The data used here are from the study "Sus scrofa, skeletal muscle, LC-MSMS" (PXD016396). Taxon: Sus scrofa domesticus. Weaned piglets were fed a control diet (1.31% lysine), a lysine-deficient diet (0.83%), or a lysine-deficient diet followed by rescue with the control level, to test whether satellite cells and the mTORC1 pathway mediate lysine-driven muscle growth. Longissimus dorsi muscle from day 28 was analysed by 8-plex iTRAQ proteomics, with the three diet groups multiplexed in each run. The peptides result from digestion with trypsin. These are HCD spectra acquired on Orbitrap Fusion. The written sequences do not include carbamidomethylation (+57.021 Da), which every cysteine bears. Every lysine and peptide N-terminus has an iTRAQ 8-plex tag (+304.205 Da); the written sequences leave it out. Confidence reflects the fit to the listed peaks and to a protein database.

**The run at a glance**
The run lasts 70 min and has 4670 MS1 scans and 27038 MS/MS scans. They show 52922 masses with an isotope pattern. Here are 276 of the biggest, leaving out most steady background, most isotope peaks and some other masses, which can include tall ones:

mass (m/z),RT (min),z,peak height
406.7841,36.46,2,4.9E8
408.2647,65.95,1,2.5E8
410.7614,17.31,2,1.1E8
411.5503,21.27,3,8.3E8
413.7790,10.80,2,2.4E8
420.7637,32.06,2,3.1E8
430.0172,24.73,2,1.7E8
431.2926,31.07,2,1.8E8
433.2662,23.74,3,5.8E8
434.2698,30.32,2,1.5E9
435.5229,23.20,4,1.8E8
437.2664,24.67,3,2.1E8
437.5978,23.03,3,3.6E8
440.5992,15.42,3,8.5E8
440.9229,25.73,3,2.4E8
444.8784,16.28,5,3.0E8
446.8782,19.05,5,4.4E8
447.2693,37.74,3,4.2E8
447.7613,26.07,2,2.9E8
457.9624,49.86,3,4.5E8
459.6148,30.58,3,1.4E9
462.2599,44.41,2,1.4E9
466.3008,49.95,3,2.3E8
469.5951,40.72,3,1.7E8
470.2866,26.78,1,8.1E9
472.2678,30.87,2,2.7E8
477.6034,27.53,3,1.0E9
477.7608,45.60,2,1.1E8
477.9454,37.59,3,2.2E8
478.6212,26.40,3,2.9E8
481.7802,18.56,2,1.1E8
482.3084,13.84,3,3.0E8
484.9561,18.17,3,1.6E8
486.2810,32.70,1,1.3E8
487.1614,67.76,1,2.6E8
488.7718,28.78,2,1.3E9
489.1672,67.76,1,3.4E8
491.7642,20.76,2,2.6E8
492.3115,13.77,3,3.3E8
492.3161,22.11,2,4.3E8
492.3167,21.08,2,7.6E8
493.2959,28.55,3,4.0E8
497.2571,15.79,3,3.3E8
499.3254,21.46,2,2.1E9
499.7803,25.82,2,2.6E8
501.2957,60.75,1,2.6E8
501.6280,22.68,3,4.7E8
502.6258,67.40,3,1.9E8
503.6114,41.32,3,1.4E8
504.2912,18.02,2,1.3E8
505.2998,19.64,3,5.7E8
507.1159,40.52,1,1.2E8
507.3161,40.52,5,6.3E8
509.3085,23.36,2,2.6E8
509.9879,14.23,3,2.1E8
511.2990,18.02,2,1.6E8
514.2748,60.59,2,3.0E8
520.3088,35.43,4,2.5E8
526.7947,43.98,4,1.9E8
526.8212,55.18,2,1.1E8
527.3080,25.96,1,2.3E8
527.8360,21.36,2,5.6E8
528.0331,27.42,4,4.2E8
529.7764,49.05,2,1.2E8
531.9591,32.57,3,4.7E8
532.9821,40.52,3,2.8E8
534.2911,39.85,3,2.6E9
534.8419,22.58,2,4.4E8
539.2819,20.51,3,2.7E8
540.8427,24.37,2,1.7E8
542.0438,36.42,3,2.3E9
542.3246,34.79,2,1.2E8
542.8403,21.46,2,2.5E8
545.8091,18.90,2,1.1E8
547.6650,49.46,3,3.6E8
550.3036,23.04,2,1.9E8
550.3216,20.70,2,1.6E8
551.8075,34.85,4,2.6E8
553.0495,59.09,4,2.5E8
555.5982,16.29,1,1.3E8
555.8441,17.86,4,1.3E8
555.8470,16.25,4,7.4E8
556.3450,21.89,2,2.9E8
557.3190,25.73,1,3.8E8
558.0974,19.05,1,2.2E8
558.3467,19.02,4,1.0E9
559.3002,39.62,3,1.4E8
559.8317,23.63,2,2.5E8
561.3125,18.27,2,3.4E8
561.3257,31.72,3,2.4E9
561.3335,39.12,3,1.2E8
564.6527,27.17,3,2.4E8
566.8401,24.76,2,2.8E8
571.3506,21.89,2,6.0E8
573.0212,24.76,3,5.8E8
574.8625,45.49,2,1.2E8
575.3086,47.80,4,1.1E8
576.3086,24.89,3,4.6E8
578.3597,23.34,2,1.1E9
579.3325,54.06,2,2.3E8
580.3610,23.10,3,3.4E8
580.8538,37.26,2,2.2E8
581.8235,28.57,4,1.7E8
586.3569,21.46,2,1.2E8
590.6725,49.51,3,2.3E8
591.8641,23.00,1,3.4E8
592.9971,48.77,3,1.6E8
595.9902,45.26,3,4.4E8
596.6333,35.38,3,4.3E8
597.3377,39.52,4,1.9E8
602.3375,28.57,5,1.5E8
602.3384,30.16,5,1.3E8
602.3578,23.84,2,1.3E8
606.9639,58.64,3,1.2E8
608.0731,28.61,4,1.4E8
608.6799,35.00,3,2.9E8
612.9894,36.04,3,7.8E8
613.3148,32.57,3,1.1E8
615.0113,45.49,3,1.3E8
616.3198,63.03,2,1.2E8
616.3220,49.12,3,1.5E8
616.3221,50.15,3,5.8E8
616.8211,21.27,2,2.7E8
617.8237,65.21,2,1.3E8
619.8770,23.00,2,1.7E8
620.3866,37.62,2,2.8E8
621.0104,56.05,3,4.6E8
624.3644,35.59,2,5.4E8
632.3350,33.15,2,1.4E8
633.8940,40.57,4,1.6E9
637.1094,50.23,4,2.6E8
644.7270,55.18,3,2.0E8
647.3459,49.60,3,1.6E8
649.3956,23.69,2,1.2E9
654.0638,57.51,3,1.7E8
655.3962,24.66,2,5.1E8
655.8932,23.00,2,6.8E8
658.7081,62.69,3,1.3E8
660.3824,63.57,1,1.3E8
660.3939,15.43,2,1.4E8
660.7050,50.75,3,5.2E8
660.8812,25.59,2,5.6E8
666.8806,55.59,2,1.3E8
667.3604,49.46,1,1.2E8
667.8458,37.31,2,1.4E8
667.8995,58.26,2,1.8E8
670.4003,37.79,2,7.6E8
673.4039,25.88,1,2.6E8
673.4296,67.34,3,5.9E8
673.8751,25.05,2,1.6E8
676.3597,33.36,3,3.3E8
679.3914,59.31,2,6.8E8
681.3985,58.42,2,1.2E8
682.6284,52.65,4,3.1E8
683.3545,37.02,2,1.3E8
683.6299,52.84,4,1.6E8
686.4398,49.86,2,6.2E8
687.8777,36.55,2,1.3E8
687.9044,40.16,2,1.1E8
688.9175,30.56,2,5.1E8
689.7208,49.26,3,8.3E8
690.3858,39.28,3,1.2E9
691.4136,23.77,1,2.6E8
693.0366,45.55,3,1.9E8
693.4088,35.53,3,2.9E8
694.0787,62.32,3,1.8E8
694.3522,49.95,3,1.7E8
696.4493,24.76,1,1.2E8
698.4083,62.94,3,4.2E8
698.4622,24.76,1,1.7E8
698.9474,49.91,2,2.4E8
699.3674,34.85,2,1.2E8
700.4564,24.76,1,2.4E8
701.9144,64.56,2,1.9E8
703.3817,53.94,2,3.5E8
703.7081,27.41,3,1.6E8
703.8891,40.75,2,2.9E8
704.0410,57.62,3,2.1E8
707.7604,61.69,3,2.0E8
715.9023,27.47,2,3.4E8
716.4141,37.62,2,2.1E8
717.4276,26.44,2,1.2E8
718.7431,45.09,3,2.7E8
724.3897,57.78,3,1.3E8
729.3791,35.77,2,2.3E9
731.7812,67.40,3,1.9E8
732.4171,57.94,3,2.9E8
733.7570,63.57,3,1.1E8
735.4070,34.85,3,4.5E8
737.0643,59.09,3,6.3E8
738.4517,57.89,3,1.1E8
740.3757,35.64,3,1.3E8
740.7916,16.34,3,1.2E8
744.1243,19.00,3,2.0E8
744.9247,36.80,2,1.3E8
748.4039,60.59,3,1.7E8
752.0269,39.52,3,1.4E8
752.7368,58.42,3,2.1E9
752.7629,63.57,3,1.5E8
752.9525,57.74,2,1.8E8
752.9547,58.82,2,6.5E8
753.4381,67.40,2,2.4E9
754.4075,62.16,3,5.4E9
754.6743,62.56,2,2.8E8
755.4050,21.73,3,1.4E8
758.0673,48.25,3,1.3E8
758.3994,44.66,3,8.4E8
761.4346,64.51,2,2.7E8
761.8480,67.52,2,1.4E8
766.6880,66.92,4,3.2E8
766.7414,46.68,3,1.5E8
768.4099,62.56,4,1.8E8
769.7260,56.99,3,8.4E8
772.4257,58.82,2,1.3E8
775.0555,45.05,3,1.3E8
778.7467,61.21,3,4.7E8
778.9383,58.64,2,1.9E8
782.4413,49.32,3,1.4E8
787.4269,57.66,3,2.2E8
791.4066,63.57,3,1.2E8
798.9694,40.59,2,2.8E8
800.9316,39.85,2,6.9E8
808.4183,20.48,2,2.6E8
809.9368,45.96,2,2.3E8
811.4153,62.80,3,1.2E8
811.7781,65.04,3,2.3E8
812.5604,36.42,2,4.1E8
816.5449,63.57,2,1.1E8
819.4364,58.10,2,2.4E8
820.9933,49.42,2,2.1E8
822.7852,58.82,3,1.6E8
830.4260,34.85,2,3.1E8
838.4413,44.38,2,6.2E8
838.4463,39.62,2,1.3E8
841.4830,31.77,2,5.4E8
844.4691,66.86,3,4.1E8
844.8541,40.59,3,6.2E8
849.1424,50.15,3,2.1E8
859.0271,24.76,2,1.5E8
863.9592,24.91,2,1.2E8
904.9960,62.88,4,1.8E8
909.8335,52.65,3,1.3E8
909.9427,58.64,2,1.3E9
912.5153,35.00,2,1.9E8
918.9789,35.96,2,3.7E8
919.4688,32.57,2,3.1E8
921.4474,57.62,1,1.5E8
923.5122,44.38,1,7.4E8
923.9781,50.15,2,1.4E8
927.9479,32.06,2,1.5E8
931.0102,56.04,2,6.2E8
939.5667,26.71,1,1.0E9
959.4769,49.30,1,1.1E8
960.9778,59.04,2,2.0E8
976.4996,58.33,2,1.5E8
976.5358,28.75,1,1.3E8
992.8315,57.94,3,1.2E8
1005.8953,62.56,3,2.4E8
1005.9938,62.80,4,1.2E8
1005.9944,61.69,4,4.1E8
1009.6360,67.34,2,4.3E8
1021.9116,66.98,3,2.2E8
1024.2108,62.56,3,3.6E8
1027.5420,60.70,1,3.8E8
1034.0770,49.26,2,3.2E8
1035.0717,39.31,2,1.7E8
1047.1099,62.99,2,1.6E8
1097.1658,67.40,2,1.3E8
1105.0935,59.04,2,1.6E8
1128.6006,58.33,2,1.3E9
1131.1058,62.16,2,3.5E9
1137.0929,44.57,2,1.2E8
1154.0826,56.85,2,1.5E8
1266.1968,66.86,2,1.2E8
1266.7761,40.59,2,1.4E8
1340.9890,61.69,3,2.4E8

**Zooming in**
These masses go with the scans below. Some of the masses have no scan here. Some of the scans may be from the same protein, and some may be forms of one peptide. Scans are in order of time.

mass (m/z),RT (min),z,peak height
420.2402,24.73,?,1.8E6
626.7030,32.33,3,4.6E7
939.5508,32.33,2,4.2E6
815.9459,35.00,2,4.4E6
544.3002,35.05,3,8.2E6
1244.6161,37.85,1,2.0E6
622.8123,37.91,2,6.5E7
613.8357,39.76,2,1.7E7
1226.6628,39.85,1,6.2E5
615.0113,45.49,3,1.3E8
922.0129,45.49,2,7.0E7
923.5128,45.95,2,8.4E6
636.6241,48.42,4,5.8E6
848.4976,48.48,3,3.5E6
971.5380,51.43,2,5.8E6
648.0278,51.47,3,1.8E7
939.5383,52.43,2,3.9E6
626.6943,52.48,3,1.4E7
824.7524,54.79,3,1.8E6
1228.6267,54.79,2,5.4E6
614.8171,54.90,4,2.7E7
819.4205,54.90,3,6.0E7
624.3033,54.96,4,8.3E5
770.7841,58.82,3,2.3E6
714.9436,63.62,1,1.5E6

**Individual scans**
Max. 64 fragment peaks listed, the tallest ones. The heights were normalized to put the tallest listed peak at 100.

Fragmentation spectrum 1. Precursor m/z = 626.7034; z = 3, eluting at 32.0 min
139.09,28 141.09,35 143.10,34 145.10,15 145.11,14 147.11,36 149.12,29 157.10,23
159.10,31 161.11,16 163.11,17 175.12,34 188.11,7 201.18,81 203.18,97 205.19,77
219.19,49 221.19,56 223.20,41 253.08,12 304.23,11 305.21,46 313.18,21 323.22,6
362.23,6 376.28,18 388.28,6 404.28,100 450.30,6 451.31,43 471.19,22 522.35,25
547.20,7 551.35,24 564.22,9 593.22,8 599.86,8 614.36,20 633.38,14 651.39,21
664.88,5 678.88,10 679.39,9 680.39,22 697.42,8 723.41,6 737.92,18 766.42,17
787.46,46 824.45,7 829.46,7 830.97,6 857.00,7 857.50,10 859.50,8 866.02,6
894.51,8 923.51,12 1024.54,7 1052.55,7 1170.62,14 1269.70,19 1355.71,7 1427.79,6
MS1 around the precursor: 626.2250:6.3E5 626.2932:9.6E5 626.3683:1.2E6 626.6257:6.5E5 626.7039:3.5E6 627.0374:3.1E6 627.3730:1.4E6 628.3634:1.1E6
Matches:
1. VFEKDEAK: high, 99%
Fragment matches: {"a1": 376.28, "b1": 404.28, "y1": 451.31, "y2": 522.35, "b2": 551.35, "y5 2+": 599.86, "b5 2+": 614.36, "y3-H2O": 633.38, "y3": 651.39, "b6 2+": 678.88, "b3": 680.39, "y7 2+": 737.92, "y4": 766.42, "b7": 1427.79}

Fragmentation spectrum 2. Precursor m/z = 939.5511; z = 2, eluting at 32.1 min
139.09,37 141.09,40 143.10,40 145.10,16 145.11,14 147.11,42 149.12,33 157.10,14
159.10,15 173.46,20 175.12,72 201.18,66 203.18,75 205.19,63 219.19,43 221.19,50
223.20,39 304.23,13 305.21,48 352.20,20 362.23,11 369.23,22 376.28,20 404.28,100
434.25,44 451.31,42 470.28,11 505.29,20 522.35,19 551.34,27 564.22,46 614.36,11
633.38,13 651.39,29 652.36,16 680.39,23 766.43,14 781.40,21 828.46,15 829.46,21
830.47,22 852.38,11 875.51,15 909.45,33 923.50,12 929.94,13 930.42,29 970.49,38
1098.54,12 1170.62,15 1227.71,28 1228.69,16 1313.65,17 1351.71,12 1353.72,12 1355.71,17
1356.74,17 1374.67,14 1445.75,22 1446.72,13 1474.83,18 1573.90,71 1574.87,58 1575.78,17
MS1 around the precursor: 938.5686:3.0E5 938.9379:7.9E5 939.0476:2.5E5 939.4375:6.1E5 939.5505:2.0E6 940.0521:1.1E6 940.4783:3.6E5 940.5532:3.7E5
The same neutral mass as scan 1, in a different charge state and at about the same time. The peaks in common include scan 1's b1, b2, b3, b5 2+, y1, y2, y3 and y4.
Matches:
1. VFEKDEAK: high, 99%
Fragment matches: {"a1": 376.28, "b1": 404.28, "y1": 451.31, "y2": 522.35, "b2": 551.34, "b5 2+": 614.36, "y3-H2O": 633.38, "y3": 651.39, "b3": 680.39, "y4": 766.43, "b5": 1227.71, "b6": 1356.74, "y7": 1474.83}

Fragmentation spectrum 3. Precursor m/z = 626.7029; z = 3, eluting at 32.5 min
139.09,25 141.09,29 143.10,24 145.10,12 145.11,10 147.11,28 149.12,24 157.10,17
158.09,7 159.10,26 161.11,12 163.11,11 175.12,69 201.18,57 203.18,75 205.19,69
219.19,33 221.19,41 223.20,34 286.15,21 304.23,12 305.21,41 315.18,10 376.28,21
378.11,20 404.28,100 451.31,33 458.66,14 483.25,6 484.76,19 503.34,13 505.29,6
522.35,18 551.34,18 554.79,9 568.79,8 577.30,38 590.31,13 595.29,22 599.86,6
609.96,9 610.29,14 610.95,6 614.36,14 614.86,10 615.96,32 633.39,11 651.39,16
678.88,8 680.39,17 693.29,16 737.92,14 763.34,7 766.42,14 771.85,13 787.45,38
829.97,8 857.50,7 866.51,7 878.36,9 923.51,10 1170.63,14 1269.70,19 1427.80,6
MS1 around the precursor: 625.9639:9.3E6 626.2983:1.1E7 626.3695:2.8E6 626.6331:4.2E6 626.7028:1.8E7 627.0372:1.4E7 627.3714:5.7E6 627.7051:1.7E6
The same neutral mass as scan 2, in a different charge state and at about the same time. The peaks in common include that scan's b1, b2, b3, b5 2+, y1, y2, y3 and y4.
Matches:
1. VFEKDEAK: high, 99%
Fragment matches: {"a1": 376.28, "b1": 404.28, "y1": 451.31, "y2": 522.35, "b2": 551.34, "y5 2+": 599.86, "b5 2+": 614.36, "y3-H2O": 633.39, "y3": 651.39, "b6 2+": 678.88, "b3": 680.39, "y7 2+": 737.92, "y4": 766.42, "b7": 1427.80}

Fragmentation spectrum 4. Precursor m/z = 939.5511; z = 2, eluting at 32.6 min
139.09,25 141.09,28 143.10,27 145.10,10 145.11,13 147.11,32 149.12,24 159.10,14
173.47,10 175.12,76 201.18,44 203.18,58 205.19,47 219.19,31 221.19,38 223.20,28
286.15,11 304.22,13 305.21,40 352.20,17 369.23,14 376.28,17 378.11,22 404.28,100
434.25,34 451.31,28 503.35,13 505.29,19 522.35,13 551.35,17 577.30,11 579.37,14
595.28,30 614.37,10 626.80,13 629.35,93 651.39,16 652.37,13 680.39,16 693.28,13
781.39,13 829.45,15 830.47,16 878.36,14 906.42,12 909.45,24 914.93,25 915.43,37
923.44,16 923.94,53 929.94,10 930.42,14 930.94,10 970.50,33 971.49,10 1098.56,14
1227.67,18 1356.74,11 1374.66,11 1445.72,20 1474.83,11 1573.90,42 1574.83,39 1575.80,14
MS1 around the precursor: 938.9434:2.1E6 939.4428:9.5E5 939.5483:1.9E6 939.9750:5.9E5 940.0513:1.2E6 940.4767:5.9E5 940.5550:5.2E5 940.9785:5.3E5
Same precursor as scan 2. Shared peaks include that scan's b1, b2, b3, b5 2+, y1, y2, y3 and y7.
Matches:
1. VFEKDEAK: high, 99%
Fragment matches: {"a1": 376.28, "b1": 404.28, "y1": 451.31, "y2": 522.35, "b2": 551.35, "b5 2+": 614.37, "y3": 651.39, "b3": 680.39, "y7": 1474.83}

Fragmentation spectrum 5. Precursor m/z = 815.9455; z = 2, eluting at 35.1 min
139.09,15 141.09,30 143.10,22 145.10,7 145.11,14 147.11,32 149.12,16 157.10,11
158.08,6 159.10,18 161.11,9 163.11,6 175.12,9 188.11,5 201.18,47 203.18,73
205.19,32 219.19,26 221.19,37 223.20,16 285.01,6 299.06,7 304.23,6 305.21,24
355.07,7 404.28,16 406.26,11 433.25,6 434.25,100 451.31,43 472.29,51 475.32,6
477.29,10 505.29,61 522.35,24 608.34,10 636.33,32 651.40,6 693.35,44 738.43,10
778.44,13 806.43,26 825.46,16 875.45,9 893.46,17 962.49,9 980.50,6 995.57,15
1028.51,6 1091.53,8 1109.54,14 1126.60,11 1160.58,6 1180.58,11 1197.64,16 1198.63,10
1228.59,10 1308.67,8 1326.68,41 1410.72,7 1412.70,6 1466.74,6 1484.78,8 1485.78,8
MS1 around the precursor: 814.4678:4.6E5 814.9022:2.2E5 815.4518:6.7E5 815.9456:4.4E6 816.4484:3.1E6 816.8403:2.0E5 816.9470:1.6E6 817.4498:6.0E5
Matches:
1. EAMGLSSEAK: high, 99%
Fragment matches: {"tag ion": 305.21, "a1": 406.26, "b1": 434.25, "y1": 451.31, "a2": 477.29, "b2": 505.29, "y2": 522.35, "a3": 608.34, "b3": 636.33, "y3": 651.40, "b4": 693.35, "y4": 738.43, "a5": 778.44, "b5": 806.43, "y5": 825.46, "b6-H2O": 875.45, "b6": 893.46, "b7-H2O": 962.49, "b7": 980.50, "y7": 995.57, "b8-H2O": 1091.53, "b8": 1109.54, "y8": 1126.60, "b9": 1180.58, "y9": 1197.64}

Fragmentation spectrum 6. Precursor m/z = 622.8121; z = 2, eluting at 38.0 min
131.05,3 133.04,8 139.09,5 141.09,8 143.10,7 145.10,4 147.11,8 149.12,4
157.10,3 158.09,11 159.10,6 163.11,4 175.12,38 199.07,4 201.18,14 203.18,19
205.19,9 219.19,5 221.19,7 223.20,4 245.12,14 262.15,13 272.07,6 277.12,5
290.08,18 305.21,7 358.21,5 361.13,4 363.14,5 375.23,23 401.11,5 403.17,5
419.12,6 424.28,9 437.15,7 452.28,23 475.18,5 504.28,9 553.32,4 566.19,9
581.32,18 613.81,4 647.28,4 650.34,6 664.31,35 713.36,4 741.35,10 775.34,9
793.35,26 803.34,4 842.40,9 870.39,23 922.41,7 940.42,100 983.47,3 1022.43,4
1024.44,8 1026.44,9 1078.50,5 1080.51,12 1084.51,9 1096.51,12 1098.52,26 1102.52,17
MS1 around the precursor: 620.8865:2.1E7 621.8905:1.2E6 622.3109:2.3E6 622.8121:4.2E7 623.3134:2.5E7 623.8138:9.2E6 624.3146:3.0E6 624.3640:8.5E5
Matches:
1. FECEISR: high, 99%
Fragment matches: {"imm C(cam)": 133.04, "y1-NH3": 158.09, "y1": 175.12, "y2-NH3": 245.12, "y2": 262.15, "y3-NH3": 358.21, "y3": 375.23, "internal ECE-H2O": 401.11, "internal CEI": 403.17, "internal ECE": 419.12, "a1": 424.28, "b1": 452.28, "y4": 504.28, "a2": 553.32, "b2": 581.32, "precursor-H2O 2+": 613.81, "y5-NH3": 647.28, "y5": 664.31, "a3": 713.36, "b3": 741.35, "y6-H2O": 775.34, "y6": 793.35, "a4": 842.40, "b4": 870.39, "b5": 983.47}

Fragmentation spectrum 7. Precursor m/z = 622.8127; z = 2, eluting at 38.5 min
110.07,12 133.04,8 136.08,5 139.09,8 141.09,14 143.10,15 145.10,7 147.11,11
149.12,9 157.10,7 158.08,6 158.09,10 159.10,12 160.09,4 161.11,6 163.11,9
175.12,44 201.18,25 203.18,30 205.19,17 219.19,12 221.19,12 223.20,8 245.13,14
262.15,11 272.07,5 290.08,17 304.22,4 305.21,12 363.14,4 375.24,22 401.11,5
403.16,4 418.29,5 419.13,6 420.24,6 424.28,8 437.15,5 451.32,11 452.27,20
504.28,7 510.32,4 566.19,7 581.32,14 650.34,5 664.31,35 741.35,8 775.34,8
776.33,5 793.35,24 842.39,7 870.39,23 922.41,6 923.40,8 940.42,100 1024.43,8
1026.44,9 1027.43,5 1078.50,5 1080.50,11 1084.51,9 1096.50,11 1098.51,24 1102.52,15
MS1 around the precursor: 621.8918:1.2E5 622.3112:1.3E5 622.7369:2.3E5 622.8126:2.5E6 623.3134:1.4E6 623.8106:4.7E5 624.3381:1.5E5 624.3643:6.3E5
Same precursor as scan 6 and at about the same time. The peaks in common include scan 6's b3, b4, y1, y2, y3, y4, y5 and y6.
Matches:
1. FECEISR: high, 99%
Fragment matches: {"imm C(cam)": 133.04, "y1-NH3": 158.09, "y1": 175.12, "y2-NH3": 245.13, "y2": 262.15, "y3": 375.24, "internal CEI": 403.16, "a1": 424.28, "b1": 452.27, "y4": 504.28, "b2": 581.32, "y5": 664.31, "b3": 741.35, "y6-H2O": 775.34, "y6-NH3": 776.33, "y6": 793.35, "b4": 870.39}

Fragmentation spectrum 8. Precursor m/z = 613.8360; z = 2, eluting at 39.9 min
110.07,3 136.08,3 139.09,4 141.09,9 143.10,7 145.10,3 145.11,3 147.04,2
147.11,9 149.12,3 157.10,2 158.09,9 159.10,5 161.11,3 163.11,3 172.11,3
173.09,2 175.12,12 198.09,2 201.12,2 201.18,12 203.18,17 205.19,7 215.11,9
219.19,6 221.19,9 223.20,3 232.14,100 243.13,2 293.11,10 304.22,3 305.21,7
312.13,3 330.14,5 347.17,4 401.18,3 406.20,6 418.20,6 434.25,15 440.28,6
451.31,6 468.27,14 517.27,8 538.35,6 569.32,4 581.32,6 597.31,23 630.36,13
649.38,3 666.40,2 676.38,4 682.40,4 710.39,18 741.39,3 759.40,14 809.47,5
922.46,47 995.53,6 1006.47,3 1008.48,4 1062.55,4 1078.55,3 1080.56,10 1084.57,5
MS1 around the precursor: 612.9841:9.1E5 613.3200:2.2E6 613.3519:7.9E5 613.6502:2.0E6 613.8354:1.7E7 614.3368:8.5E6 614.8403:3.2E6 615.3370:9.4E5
Matches:
1. YEIVADGR: high, 99%
Fragment matches: {"imm Y": 136.08, "y1-NH3": 158.09, "y1": 175.12, "y2-NH3": 215.11, "y2": 232.14, "internal EI": 243.13, "y3-NH3": 330.14, "y3": 347.17, "y4-NH3": 401.18, "y4": 418.20, "a1": 440.28, "b1": 468.27, "y5": 517.27, "a2": 569.32, "b2": 597.31, "y6": 630.36, "y7-H2O": 741.39, "y7": 759.40, "b4": 809.47, "b6": 995.53}

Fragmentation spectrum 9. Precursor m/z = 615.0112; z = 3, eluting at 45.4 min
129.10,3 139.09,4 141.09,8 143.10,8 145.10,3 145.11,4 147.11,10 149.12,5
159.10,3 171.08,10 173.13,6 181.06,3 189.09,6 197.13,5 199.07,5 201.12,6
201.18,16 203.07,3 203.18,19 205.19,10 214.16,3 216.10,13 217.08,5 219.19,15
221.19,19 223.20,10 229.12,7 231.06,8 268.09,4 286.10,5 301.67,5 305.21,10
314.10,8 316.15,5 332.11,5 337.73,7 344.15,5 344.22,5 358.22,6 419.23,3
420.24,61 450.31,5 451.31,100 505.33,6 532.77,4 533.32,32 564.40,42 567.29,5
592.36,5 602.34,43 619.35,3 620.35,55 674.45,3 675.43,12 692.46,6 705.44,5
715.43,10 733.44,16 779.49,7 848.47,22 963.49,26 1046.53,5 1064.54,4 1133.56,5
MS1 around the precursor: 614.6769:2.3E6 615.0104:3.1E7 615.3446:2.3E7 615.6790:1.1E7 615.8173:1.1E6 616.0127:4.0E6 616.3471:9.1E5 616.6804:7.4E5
Matches:
1. DLSIDDTSQIK: high, 99%
Fragment matches: {"internal TS-H2O": 171.08, "internal LS-CO": 173.13, "internal TS": 189.09, "internal DT-H2O": 199.07, "internal LS": 201.12, "internal DD-CO": 203.07, "internal SQ": 216.10, "internal DT": 217.08, "internal ID": 229.12, "internal DD": 231.06, "internal DDT-H2O": 314.10, "internal SID": 316.15, "internal DDT": 332.11, "internal IDD": 344.15, "b1": 420.24, "y1": 451.31, "a2": 505.33, "b2": 533.32, "y2": 564.40, "a3": 592.36, "b3-H2O": 602.34, "b3": 620.35, "y3-H2O": 674.45, "y3-NH3": 675.43, "y3": 692.46, "a4": 705.44, "b4-H2O": 715.43, "b4": 733.44, "y4": 779.49, "b5": 848.47, "b6": 963.49, "b7-H2O": 1046.53, "b7": 1064.54, "b8-H2O": 1133.56}

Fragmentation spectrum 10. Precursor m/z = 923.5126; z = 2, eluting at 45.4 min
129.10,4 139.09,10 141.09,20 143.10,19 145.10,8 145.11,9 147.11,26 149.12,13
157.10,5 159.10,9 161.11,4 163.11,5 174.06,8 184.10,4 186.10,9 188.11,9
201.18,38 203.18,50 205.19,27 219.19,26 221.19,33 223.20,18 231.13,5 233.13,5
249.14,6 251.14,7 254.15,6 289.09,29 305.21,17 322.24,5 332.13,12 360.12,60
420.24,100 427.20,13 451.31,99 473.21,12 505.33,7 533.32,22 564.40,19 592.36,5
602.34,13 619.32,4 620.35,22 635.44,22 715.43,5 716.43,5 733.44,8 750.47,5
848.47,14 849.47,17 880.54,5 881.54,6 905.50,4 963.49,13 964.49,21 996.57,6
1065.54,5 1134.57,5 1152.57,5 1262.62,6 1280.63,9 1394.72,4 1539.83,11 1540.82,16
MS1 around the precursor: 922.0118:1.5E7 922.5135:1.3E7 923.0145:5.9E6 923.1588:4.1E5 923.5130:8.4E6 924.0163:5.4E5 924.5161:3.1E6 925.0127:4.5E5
Matches:
1. DLSIDDTSQIK isolated at M+3: high, 98%
Fragment matches: {"b1": 420.24, "y1": 451.31, "a2": 505.33, "b2": 533.32, "y2": 564.40, "a3": 592.36, "b3-H2O": 602.34, "b3": 620.35, "b4-H2O": 715.43, "b4-H2O isotope": 716.43, "b4": 733.44, "b5": 848.47, "b5 isotope": 849.47, "y5": 880.54, "y5 isotope": 881.54, "b6": 963.49, "b6 isotope": 964.49, "b9-NH3": 1262.62}

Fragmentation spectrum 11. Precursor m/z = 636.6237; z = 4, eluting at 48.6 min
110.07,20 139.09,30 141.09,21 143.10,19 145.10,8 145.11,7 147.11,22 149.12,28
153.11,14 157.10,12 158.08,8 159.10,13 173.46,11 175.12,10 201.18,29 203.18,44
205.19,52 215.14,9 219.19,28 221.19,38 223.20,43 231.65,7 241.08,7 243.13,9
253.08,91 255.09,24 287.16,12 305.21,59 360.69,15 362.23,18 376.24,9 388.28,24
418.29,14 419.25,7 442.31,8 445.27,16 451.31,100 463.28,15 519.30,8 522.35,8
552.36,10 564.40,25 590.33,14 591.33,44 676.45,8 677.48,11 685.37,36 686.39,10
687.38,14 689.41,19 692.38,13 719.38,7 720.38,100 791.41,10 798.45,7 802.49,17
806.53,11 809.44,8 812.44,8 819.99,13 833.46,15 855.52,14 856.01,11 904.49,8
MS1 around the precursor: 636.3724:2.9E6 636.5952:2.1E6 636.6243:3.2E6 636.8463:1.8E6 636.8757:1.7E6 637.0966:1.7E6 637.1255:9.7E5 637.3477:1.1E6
Matches:
1. GTQEIAGDDKIELIK isolated at M+1: high, 99%
Fragment matches: {"b1": 362.23, "b2-H2O": 445.27, "y1": 451.31, "b2": 463.28, "y2": 564.40, "b3": 591.33, "y6 2+": 676.45, "y3": 677.48, "a4": 692.38, "b4": 720.38, "y4": 806.53, "b10 2+": 812.44, "y9 2+": 819.99, "b5": 833.46, "y10 2+": 855.52, "b6": 904.49}

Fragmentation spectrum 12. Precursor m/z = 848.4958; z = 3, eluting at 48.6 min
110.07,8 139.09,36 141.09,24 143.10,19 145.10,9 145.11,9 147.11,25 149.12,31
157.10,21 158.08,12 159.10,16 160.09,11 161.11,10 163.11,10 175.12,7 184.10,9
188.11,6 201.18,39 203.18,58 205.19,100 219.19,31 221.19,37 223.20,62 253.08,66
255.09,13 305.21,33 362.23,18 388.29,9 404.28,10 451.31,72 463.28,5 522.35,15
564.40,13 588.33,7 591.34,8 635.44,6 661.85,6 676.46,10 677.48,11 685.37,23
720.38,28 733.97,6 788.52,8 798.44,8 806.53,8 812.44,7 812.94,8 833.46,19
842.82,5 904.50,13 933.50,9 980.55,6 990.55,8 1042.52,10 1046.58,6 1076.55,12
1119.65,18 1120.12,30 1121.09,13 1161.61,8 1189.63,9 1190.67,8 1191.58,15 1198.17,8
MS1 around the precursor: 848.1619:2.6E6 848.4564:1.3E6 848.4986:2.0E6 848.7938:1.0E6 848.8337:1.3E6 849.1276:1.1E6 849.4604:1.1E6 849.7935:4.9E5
Matches:
1. GTQEIAGDDKIELIK isolated at M+1: high, 99%
Fragment matches: {"b1": 362.23, "y1": 451.31, "b2": 463.28, "y2": 564.40, "b3": 591.34, "y6 2+": 676.46, "y3": 677.48, "b4": 720.38, "y7 2+": 733.97, "y4-H2O": 788.52, "y4": 806.53, "b10 2+": 812.44, "b10 2+ isotope": 812.94, "b5": 833.46, "b6": 904.50, "b12 2+": 933.50, "b14 2+": 1046.58, "b8": 1076.55, "b9": 1191.58}

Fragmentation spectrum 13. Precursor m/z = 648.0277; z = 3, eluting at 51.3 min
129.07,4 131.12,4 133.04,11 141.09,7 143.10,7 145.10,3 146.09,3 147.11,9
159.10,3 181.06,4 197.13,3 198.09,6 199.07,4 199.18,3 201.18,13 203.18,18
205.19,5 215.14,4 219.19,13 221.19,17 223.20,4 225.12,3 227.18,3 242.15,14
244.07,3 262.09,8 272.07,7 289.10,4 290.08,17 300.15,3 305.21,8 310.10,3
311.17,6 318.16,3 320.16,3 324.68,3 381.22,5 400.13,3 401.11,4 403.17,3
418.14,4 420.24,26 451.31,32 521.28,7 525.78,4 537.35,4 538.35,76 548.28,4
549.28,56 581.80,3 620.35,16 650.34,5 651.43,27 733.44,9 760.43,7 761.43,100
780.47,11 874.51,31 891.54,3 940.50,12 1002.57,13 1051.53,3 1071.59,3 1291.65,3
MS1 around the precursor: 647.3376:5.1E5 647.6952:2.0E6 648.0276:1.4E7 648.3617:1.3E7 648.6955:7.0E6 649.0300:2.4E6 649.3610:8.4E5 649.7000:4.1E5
Matches:
1. DEVILQCEISK: high, 99%
Fragment matches: {"imm C(cam)": 133.04, "internal LQ": 242.15, "internal CE-CO": 262.09, "internal CE-H2O": 272.07, "internal QC": 289.10, "internal CE": 290.08, "b1": 420.24, "y1": 451.31, "a2": 521.28, "y6-H2O 2+": 525.78, "y2": 538.35, "b2": 549.28, "a3": 620.35, "y3": 651.43, "a4": 733.44, "b4": 761.43, "y4": 780.47, "b5": 874.51, "y5": 940.50, "b6": 1002.57, "y6-NH3": 1051.53, "b8": 1291.65}

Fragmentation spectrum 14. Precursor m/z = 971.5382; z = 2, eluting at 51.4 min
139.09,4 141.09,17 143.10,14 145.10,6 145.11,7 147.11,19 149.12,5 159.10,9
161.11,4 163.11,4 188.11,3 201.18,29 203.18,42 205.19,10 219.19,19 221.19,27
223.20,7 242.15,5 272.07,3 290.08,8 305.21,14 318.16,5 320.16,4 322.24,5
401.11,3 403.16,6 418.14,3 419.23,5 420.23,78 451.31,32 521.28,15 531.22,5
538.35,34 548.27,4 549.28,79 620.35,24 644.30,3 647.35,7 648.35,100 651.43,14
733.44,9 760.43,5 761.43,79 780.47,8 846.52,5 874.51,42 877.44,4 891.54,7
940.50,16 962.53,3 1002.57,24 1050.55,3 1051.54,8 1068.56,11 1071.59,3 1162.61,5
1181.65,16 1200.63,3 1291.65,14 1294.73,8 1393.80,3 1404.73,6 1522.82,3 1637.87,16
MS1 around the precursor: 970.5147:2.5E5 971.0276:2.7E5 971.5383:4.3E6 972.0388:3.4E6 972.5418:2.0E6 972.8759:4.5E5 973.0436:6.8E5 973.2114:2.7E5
Same neutral mass as scan 13, at another charge and at about the same time. Recurring here: that scan's b5, b6, b8, y1, y2, y3, y4 and y5.
Matches:
1. DEVILQCEISK: high, 99%
Fragment matches: {"internal LQ": 242.15, "internal CE-H2O": 272.07, "internal CE": 290.08, "internal CEI": 403.16, "b1": 420.23, "y1": 451.31, "a2": 521.28, "internal LQCE": 531.22, "y2": 538.35, "b2": 549.28, "a3": 620.35, "b3": 648.35, "y3": 651.43, "a4": 733.44, "b4": 761.43, "y4": 780.47, "a5": 846.52, "b5": 874.51, "y5": 940.50, "precursor-H2O 2+": 962.53, "b6": 1002.57, "y6-H2O": 1050.55, "y6-NH3": 1051.54, "y6": 1068.56, "b7": 1162.61, "y7": 1181.65, "b8": 1291.65, "y8": 1294.73, "y9": 1393.80, "b9": 1404.73, "y10": 1522.82}

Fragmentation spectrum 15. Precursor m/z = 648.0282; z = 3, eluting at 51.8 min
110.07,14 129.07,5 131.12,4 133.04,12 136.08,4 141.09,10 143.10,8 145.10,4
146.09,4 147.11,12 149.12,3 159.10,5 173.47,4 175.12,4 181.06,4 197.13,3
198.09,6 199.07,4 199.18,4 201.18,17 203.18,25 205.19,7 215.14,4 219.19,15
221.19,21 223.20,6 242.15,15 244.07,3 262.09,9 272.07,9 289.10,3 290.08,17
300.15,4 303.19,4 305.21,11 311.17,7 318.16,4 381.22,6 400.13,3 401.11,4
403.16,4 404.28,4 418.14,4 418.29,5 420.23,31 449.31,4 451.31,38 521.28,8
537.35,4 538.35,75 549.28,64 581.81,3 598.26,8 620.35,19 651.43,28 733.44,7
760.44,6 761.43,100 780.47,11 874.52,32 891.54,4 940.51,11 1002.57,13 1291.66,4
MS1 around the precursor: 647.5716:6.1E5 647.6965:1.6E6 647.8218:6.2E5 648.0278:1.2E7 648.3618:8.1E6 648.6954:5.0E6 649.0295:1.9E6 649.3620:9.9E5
Same neutral mass as scan 14, at another charge and at about the same time. Shared peaks include that scan's b5, b6, b8, y1, y2, y3, y4 and y5.
Matches:
1. DEVILQCEISK: high, 99%
Fragment matches: {"imm C(cam)": 133.04, "internal LQ": 242.15, "internal CE-CO": 262.09, "internal CE-H2O": 272.07, "internal QC": 289.10, "internal CE": 290.08, "internal QCE-H2O": 400.13, "internal CEI": 403.16, "internal QCE": 418.14, "b1": 420.23, "y1": 451.31, "a2": 521.28, "y2": 538.35, "b2": 549.28, "a3": 620.35, "y3": 651.43, "a4": 733.44, "b4": 761.43, "y4": 780.47, "b5": 874.52, "y5": 940.51, "b6": 1002.57, "b8": 1291.66}

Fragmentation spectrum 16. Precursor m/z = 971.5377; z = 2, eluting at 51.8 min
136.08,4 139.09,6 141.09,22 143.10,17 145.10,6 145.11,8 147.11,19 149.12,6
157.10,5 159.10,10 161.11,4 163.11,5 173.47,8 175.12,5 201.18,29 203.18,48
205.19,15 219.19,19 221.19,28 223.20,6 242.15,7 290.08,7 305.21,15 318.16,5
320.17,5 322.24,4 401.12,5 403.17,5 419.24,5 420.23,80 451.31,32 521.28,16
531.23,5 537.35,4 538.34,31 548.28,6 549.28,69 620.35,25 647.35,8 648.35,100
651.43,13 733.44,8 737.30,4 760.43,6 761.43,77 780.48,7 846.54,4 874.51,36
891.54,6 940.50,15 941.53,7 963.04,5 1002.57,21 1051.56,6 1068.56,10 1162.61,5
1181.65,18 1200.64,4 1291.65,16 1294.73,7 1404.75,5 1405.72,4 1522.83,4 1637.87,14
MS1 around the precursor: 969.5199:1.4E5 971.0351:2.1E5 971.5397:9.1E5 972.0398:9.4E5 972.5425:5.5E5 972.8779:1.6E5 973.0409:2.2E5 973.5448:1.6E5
The same neutral mass as scan 13, in a different charge state and at about the same time. The peaks in common include that scan's b5, b6, b8, y1, y2, y3, y4 and y5.
Matches:
1. DEVILQCEISK: high, 99%
Fragment matches: {"internal LQ": 242.15, "internal CE": 290.08, "b1": 420.23, "y1": 451.31, "a2": 521.28, "y2": 538.34, "b2": 549.28, "a3": 620.35, "b3": 648.35, "y3": 651.43, "a4": 733.44, "b4": 761.43, "y4": 780.48, "b5": 874.51, "y5": 940.50, "precursor-NH3 2+": 963.04, "b6": 1002.57, "y6-NH3": 1051.56, "y6": 1068.56, "b7": 1162.61, "y7": 1181.65, "b8": 1291.65, "y8": 1294.73, "b9": 1404.75, "y10": 1522.83}

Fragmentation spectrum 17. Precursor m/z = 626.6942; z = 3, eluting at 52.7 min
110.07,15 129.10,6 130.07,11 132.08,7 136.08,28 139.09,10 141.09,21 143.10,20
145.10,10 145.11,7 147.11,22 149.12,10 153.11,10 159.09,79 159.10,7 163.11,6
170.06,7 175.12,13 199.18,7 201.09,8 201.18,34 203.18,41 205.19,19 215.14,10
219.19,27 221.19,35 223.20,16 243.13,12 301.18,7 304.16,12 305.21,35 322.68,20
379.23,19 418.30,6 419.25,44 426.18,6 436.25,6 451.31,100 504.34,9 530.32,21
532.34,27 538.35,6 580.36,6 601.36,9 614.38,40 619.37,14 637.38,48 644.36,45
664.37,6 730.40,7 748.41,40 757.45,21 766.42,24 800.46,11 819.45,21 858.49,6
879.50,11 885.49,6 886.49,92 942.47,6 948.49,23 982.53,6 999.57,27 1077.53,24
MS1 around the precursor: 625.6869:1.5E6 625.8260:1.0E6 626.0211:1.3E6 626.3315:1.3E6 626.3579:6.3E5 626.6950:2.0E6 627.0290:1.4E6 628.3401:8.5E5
Matches:
1. PQNLEILEGEK: high, 99%
Fragment matches: {"y1": 451.31, "b2": 530.32, "y2": 580.36, "y3-H2O": 619.37, "y3": 637.38, "b3": 644.36, "y10-NH3 2+": 730.40, "y4-H2O": 748.41, "b4": 757.45, "y4": 766.42, "a5": 858.49, "y5": 879.50, "b5": 886.49, "b6-NH3": 982.53, "b6": 999.57}

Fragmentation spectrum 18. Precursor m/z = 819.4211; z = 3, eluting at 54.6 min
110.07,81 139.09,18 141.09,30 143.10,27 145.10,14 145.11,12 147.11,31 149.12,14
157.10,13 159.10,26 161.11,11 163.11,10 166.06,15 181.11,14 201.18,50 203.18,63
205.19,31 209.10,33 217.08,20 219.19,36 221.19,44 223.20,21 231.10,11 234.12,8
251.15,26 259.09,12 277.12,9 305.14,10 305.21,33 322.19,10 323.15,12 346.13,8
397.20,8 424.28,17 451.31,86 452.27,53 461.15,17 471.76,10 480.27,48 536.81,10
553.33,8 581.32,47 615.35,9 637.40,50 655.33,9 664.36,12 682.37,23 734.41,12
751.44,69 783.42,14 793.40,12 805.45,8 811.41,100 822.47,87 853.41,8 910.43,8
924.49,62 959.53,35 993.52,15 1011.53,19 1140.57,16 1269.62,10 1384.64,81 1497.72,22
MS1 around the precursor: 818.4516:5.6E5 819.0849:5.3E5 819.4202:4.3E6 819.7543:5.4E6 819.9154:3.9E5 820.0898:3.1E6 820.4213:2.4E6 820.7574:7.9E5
Matches:
1. FETEISEEDIHANWK: high, 99%
Fragment matches: {"imm H": 110.07, "internal HA-CO": 181.11, "internal HA": 209.10, "internal SE": 217.08, "internal ET": 231.10, "internal IH": 251.15, "internal EE": 259.09, "internal IHA": 322.19, "internal HAN": 323.15, "internal SEE": 346.13, "a1": 424.28, "y1": 451.31, "internal SEED": 461.15, "y5-NH3 2+": 471.76, "y5 2+": 480.27, "y6 2+": 536.81, "a2": 553.33, "b2": 581.32, "y2": 637.40, "b3-H2O": 664.36, "b3": 682.37, "y3-NH3": 734.41, "y3": 751.44, "b4-H2O": 793.40, "y4-NH3": 805.45, "b4": 811.41, "y4": 822.47, "b12 2+": 853.41, "b13 2+": 910.43, "b5": 924.49, "y5": 959.53, "b6-H2O": 993.52, "b6": 1011.53, "b7": 1140.57, "b8": 1269.62, "b9": 1384.64, "b10": 1497.72}

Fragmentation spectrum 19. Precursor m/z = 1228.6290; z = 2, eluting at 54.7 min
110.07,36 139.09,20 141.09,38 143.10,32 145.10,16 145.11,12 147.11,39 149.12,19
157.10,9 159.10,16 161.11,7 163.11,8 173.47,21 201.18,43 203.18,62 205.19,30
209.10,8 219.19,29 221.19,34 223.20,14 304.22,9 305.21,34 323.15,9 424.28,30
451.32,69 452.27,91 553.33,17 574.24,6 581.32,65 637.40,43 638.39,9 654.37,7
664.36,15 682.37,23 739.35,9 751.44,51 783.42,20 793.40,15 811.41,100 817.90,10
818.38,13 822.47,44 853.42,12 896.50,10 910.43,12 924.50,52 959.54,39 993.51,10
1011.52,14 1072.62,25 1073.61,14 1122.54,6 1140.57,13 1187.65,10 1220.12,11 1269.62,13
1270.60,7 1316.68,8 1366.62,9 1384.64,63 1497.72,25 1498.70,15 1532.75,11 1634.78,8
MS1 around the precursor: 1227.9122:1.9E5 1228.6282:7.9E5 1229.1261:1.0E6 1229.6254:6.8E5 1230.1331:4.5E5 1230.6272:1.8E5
Same neutral mass as scan 18, in a different charge state and at about the same time. Recurring here: that scan's b10, b12 2+, b13 2+, y1, y2, y3, y4 and y5.
Matches:
1. FETEISEEDIHANWK: high, 99%
Fragment matches: {"imm H": 110.07, "internal HA": 209.10, "internal HAN": 323.15, "a1": 424.28, "y1": 451.32, "b1": 452.27, "a2": 553.33, "b2": 581.32, "y2": 637.40, "a3": 654.37, "b3-H2O": 664.36, "b3": 682.37, "y3": 751.44, "a4": 783.42, "b4-H2O": 793.40, "b4": 811.41, "b11 2+": 817.90, "y4": 822.47, "b12 2+": 853.42, "a5": 896.50, "b13 2+": 910.43, "b5": 924.50, "y5": 959.54, "b6-H2O": 993.51, "b6": 1011.52, "y6": 1072.62, "b7-H2O": 1122.54, "b7": 1140.57, "y7": 1187.65, "precursor-NH3 2+": 1220.12, "b8": 1269.62, "y8": 1316.68, "b9-H2O": 1366.62, "b9": 1384.64, "b10": 1497.72, "y10": 1532.75, "b11": 1634.78}

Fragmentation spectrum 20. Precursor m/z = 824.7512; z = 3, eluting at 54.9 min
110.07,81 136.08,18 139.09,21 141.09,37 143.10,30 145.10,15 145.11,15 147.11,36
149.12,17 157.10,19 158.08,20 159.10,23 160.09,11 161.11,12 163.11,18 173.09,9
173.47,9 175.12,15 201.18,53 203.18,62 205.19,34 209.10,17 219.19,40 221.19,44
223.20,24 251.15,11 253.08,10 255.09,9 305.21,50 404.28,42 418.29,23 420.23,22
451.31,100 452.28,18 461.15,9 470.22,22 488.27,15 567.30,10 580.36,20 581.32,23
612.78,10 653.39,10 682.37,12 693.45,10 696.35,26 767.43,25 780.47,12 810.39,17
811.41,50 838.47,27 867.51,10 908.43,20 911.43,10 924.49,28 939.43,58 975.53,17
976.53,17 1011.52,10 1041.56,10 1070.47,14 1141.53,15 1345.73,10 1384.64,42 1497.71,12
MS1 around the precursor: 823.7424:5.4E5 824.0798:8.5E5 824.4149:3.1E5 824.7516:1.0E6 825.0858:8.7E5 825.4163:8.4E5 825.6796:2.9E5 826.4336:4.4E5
Against scan 19, the neutral mass is about 15.99 Da heavier. The peaks in common include that scan's b2, b3, b4, b5, b6, b9, b10 and y1. Moved by the same mass: that scan's y2 to 653.39, y3 to 767.43, y4 to 838.47, y5 to 975.53.
Matches:
1. FETEISEEDIHANW(ox)K: fairly high, 90%
Fragment matches: {"imm H": 110.07, "y1": 451.31, "b1": 452.28, "internal SEED": 461.15, "y5 2+": 488.27, "b2": 581.32, "y2": 653.39, "b3": 682.37, "y3": 767.43, "b4": 811.41, "y4": 838.47, "b5": 924.49, "y5": 975.53, "y5 isotope": 976.53, "b6": 1011.52, "b9": 1384.64, "b10": 1497.71}

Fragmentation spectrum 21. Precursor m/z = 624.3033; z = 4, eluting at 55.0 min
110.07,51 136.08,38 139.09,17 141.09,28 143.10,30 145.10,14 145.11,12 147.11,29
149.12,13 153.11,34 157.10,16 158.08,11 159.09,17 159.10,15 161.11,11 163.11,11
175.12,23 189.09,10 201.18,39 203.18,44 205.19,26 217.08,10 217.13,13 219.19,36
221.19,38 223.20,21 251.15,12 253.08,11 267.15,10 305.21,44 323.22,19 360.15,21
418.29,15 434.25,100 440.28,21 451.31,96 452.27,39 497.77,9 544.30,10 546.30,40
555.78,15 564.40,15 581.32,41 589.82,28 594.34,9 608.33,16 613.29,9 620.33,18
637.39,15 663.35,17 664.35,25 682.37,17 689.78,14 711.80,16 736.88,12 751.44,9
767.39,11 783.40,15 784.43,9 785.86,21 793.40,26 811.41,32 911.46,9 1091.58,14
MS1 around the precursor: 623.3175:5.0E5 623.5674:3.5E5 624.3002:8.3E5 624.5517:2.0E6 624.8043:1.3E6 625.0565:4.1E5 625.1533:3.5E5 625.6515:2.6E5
Compared with scan 19, this peptide measures about 37.94 Da heavier. Recurring here: that scan's b2, b3, b4, y1, y2 and y3.
Matches:
1. FETEISEEDIHANWK with a calcium ion in place of two protons (+37.947 Da) (unlocalised): fairly high, 85%
Fragment matches: {"imm H": 110.07, "imm W": 159.09, "y1": 451.31, "b2": 581.32, "y7 2+": 594.34, "y2": 637.39, "b3-H2O": 664.35, "b3": 682.37, "y3": 751.44, "y10 2+": 785.86, "b4-H2O": 793.40, "b4": 811.41}

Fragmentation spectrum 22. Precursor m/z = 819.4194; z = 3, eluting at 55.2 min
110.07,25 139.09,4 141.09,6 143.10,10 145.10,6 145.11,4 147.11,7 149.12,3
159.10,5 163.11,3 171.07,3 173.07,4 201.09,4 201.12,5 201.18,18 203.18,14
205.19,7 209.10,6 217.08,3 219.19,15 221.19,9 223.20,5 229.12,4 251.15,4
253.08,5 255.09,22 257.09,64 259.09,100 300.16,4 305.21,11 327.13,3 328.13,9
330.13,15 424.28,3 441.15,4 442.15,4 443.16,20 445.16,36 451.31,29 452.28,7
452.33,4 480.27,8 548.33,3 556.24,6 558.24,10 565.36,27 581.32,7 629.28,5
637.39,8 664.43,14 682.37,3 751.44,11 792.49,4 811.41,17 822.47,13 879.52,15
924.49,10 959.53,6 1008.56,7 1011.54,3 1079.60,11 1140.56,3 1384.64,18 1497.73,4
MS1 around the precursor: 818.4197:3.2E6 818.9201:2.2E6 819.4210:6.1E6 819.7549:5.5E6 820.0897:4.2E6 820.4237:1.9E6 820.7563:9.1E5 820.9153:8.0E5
The same precursor as scan 18. The peaks in common include that scan's b9, b10, y1, y2, y3, y4, y5 and y5 2+.
Matches:
1. FETEISEEDIHANWK: high, 99%
Fragment matches: {"imm H": 110.07, "a1": 424.28, "y1": 451.31, "b1": 452.28, "y5 2+": 480.27, "b2": 581.32, "y2": 637.39, "b3": 682.37, "y3": 751.44, "b4": 811.41, "y4": 822.47, "b5": 924.49, "y5": 959.53, "b7": 1140.56, "b9": 1384.64, "b10": 1497.73}

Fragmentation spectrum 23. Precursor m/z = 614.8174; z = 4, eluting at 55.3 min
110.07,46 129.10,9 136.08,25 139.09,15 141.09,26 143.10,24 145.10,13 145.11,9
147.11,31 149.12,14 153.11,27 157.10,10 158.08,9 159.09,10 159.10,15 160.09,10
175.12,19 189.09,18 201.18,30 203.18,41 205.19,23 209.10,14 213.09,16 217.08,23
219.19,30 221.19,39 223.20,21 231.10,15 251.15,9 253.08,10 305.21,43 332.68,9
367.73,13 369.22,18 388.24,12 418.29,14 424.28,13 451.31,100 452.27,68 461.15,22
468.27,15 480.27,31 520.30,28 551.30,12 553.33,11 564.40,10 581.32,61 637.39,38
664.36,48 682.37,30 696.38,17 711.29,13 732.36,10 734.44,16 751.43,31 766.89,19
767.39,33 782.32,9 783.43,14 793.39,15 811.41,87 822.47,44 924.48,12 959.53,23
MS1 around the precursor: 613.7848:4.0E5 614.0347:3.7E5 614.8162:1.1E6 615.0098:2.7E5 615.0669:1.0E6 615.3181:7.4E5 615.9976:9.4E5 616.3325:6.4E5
The same neutral mass as scan 18, at another charge. Recurring here: that scan's b4, b5, y1, y2, y3, y4, y5 and y5 2+.
Matches:
1. FETEISEEDIHANWK: high, 99%
Fragment matches: {"imm H": 110.07, "imm W": 159.09, "a1": 424.28, "y1": 451.31, "b1": 452.27, "internal SEED": 461.15, "y5 2+": 480.27, "a2": 553.33, "b2": 581.32, "y2": 637.39, "b3-H2O": 664.36, "b3": 682.37, "y3": 751.43, "y10 2+": 766.89, "y10 2+ isotope": 767.39, "b4-H2O": 793.39, "b4": 811.41, "y4": 822.47, "b5": 924.48, "y5": 959.53}

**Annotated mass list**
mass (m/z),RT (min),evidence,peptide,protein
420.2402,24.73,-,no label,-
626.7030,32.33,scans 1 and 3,VFEKDEAK,Titin (A0A480SN35)
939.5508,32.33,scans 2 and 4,VFEKDEAK,Titin (A0A480SN35)
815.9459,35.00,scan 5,EAMGLSSEAK,Titin (A0A480SN35)
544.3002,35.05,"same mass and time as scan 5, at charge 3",EAMGLSSEAK,Titin (A0A480SN35)
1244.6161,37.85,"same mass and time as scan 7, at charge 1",FECEISR,Titin (A0A480SN35)
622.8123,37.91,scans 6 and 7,FECEISR,Titin (A0A480SN35)
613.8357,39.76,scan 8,YEIVADGR,Titin (A0A480SN35)
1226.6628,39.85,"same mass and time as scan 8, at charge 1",YEIVADGR,Titin (A0A480SN35)
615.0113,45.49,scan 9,DLSIDDTSQIK,Titin (A0A480SN35)
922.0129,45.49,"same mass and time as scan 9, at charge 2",DLSIDDTSQIK,Titin (A0A480SN35)
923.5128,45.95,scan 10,DLSIDDTSQIK isolated at M+3,Titin (A0A480SN35)
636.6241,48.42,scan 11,GTQEIAGDDKIELIK isolated at M+1,Titin (A0A480SN35)
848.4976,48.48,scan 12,GTQEIAGDDKIELIK isolated at M+1,Titin (A0A480SN35)
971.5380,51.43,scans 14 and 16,DEVILQCEISK,Titin (A0A480SN35)
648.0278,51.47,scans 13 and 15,DEVILQCEISK,Titin (A0A480SN35)
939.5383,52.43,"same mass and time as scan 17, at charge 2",PQNLEILEGEK,Titin (A0A480SN35)
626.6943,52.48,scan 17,PQNLEILEGEK,Titin (A0A480SN35)
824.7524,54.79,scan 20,FETEISEEDIHANW(ox)K,Titin (A0A480SN35)
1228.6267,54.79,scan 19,FETEISEEDIHANWK,Titin (A0A480SN35)
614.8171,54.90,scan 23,FETEISEEDIHANWK,Titin (A0A480SN35)
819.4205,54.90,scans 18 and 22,FETEISEEDIHANWK,Titin (A0A480SN35)
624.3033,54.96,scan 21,"FETEISEEDIHANWK, carrying a calcium ion in place of two protons (+37.947 Da) at an undetermined site",Titin (A0A480SN35)
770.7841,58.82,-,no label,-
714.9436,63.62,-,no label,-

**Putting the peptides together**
- Scans 1, 2, 3, 4, 5, 6, 7, 8, 9, 10, 11, 12, 13, 14, 15, 16, 17, 18, 19, 20, 21, 22 and 23: 9 peptides of Titin (A0A480SN35). These scans cover residues 6626-6633, 6650-6664, 6764-6774, 6776-6785, 6808-6818, 6901-6915, 7105-7112, 7168-7174 and 7333-7343 of its 28113 residues.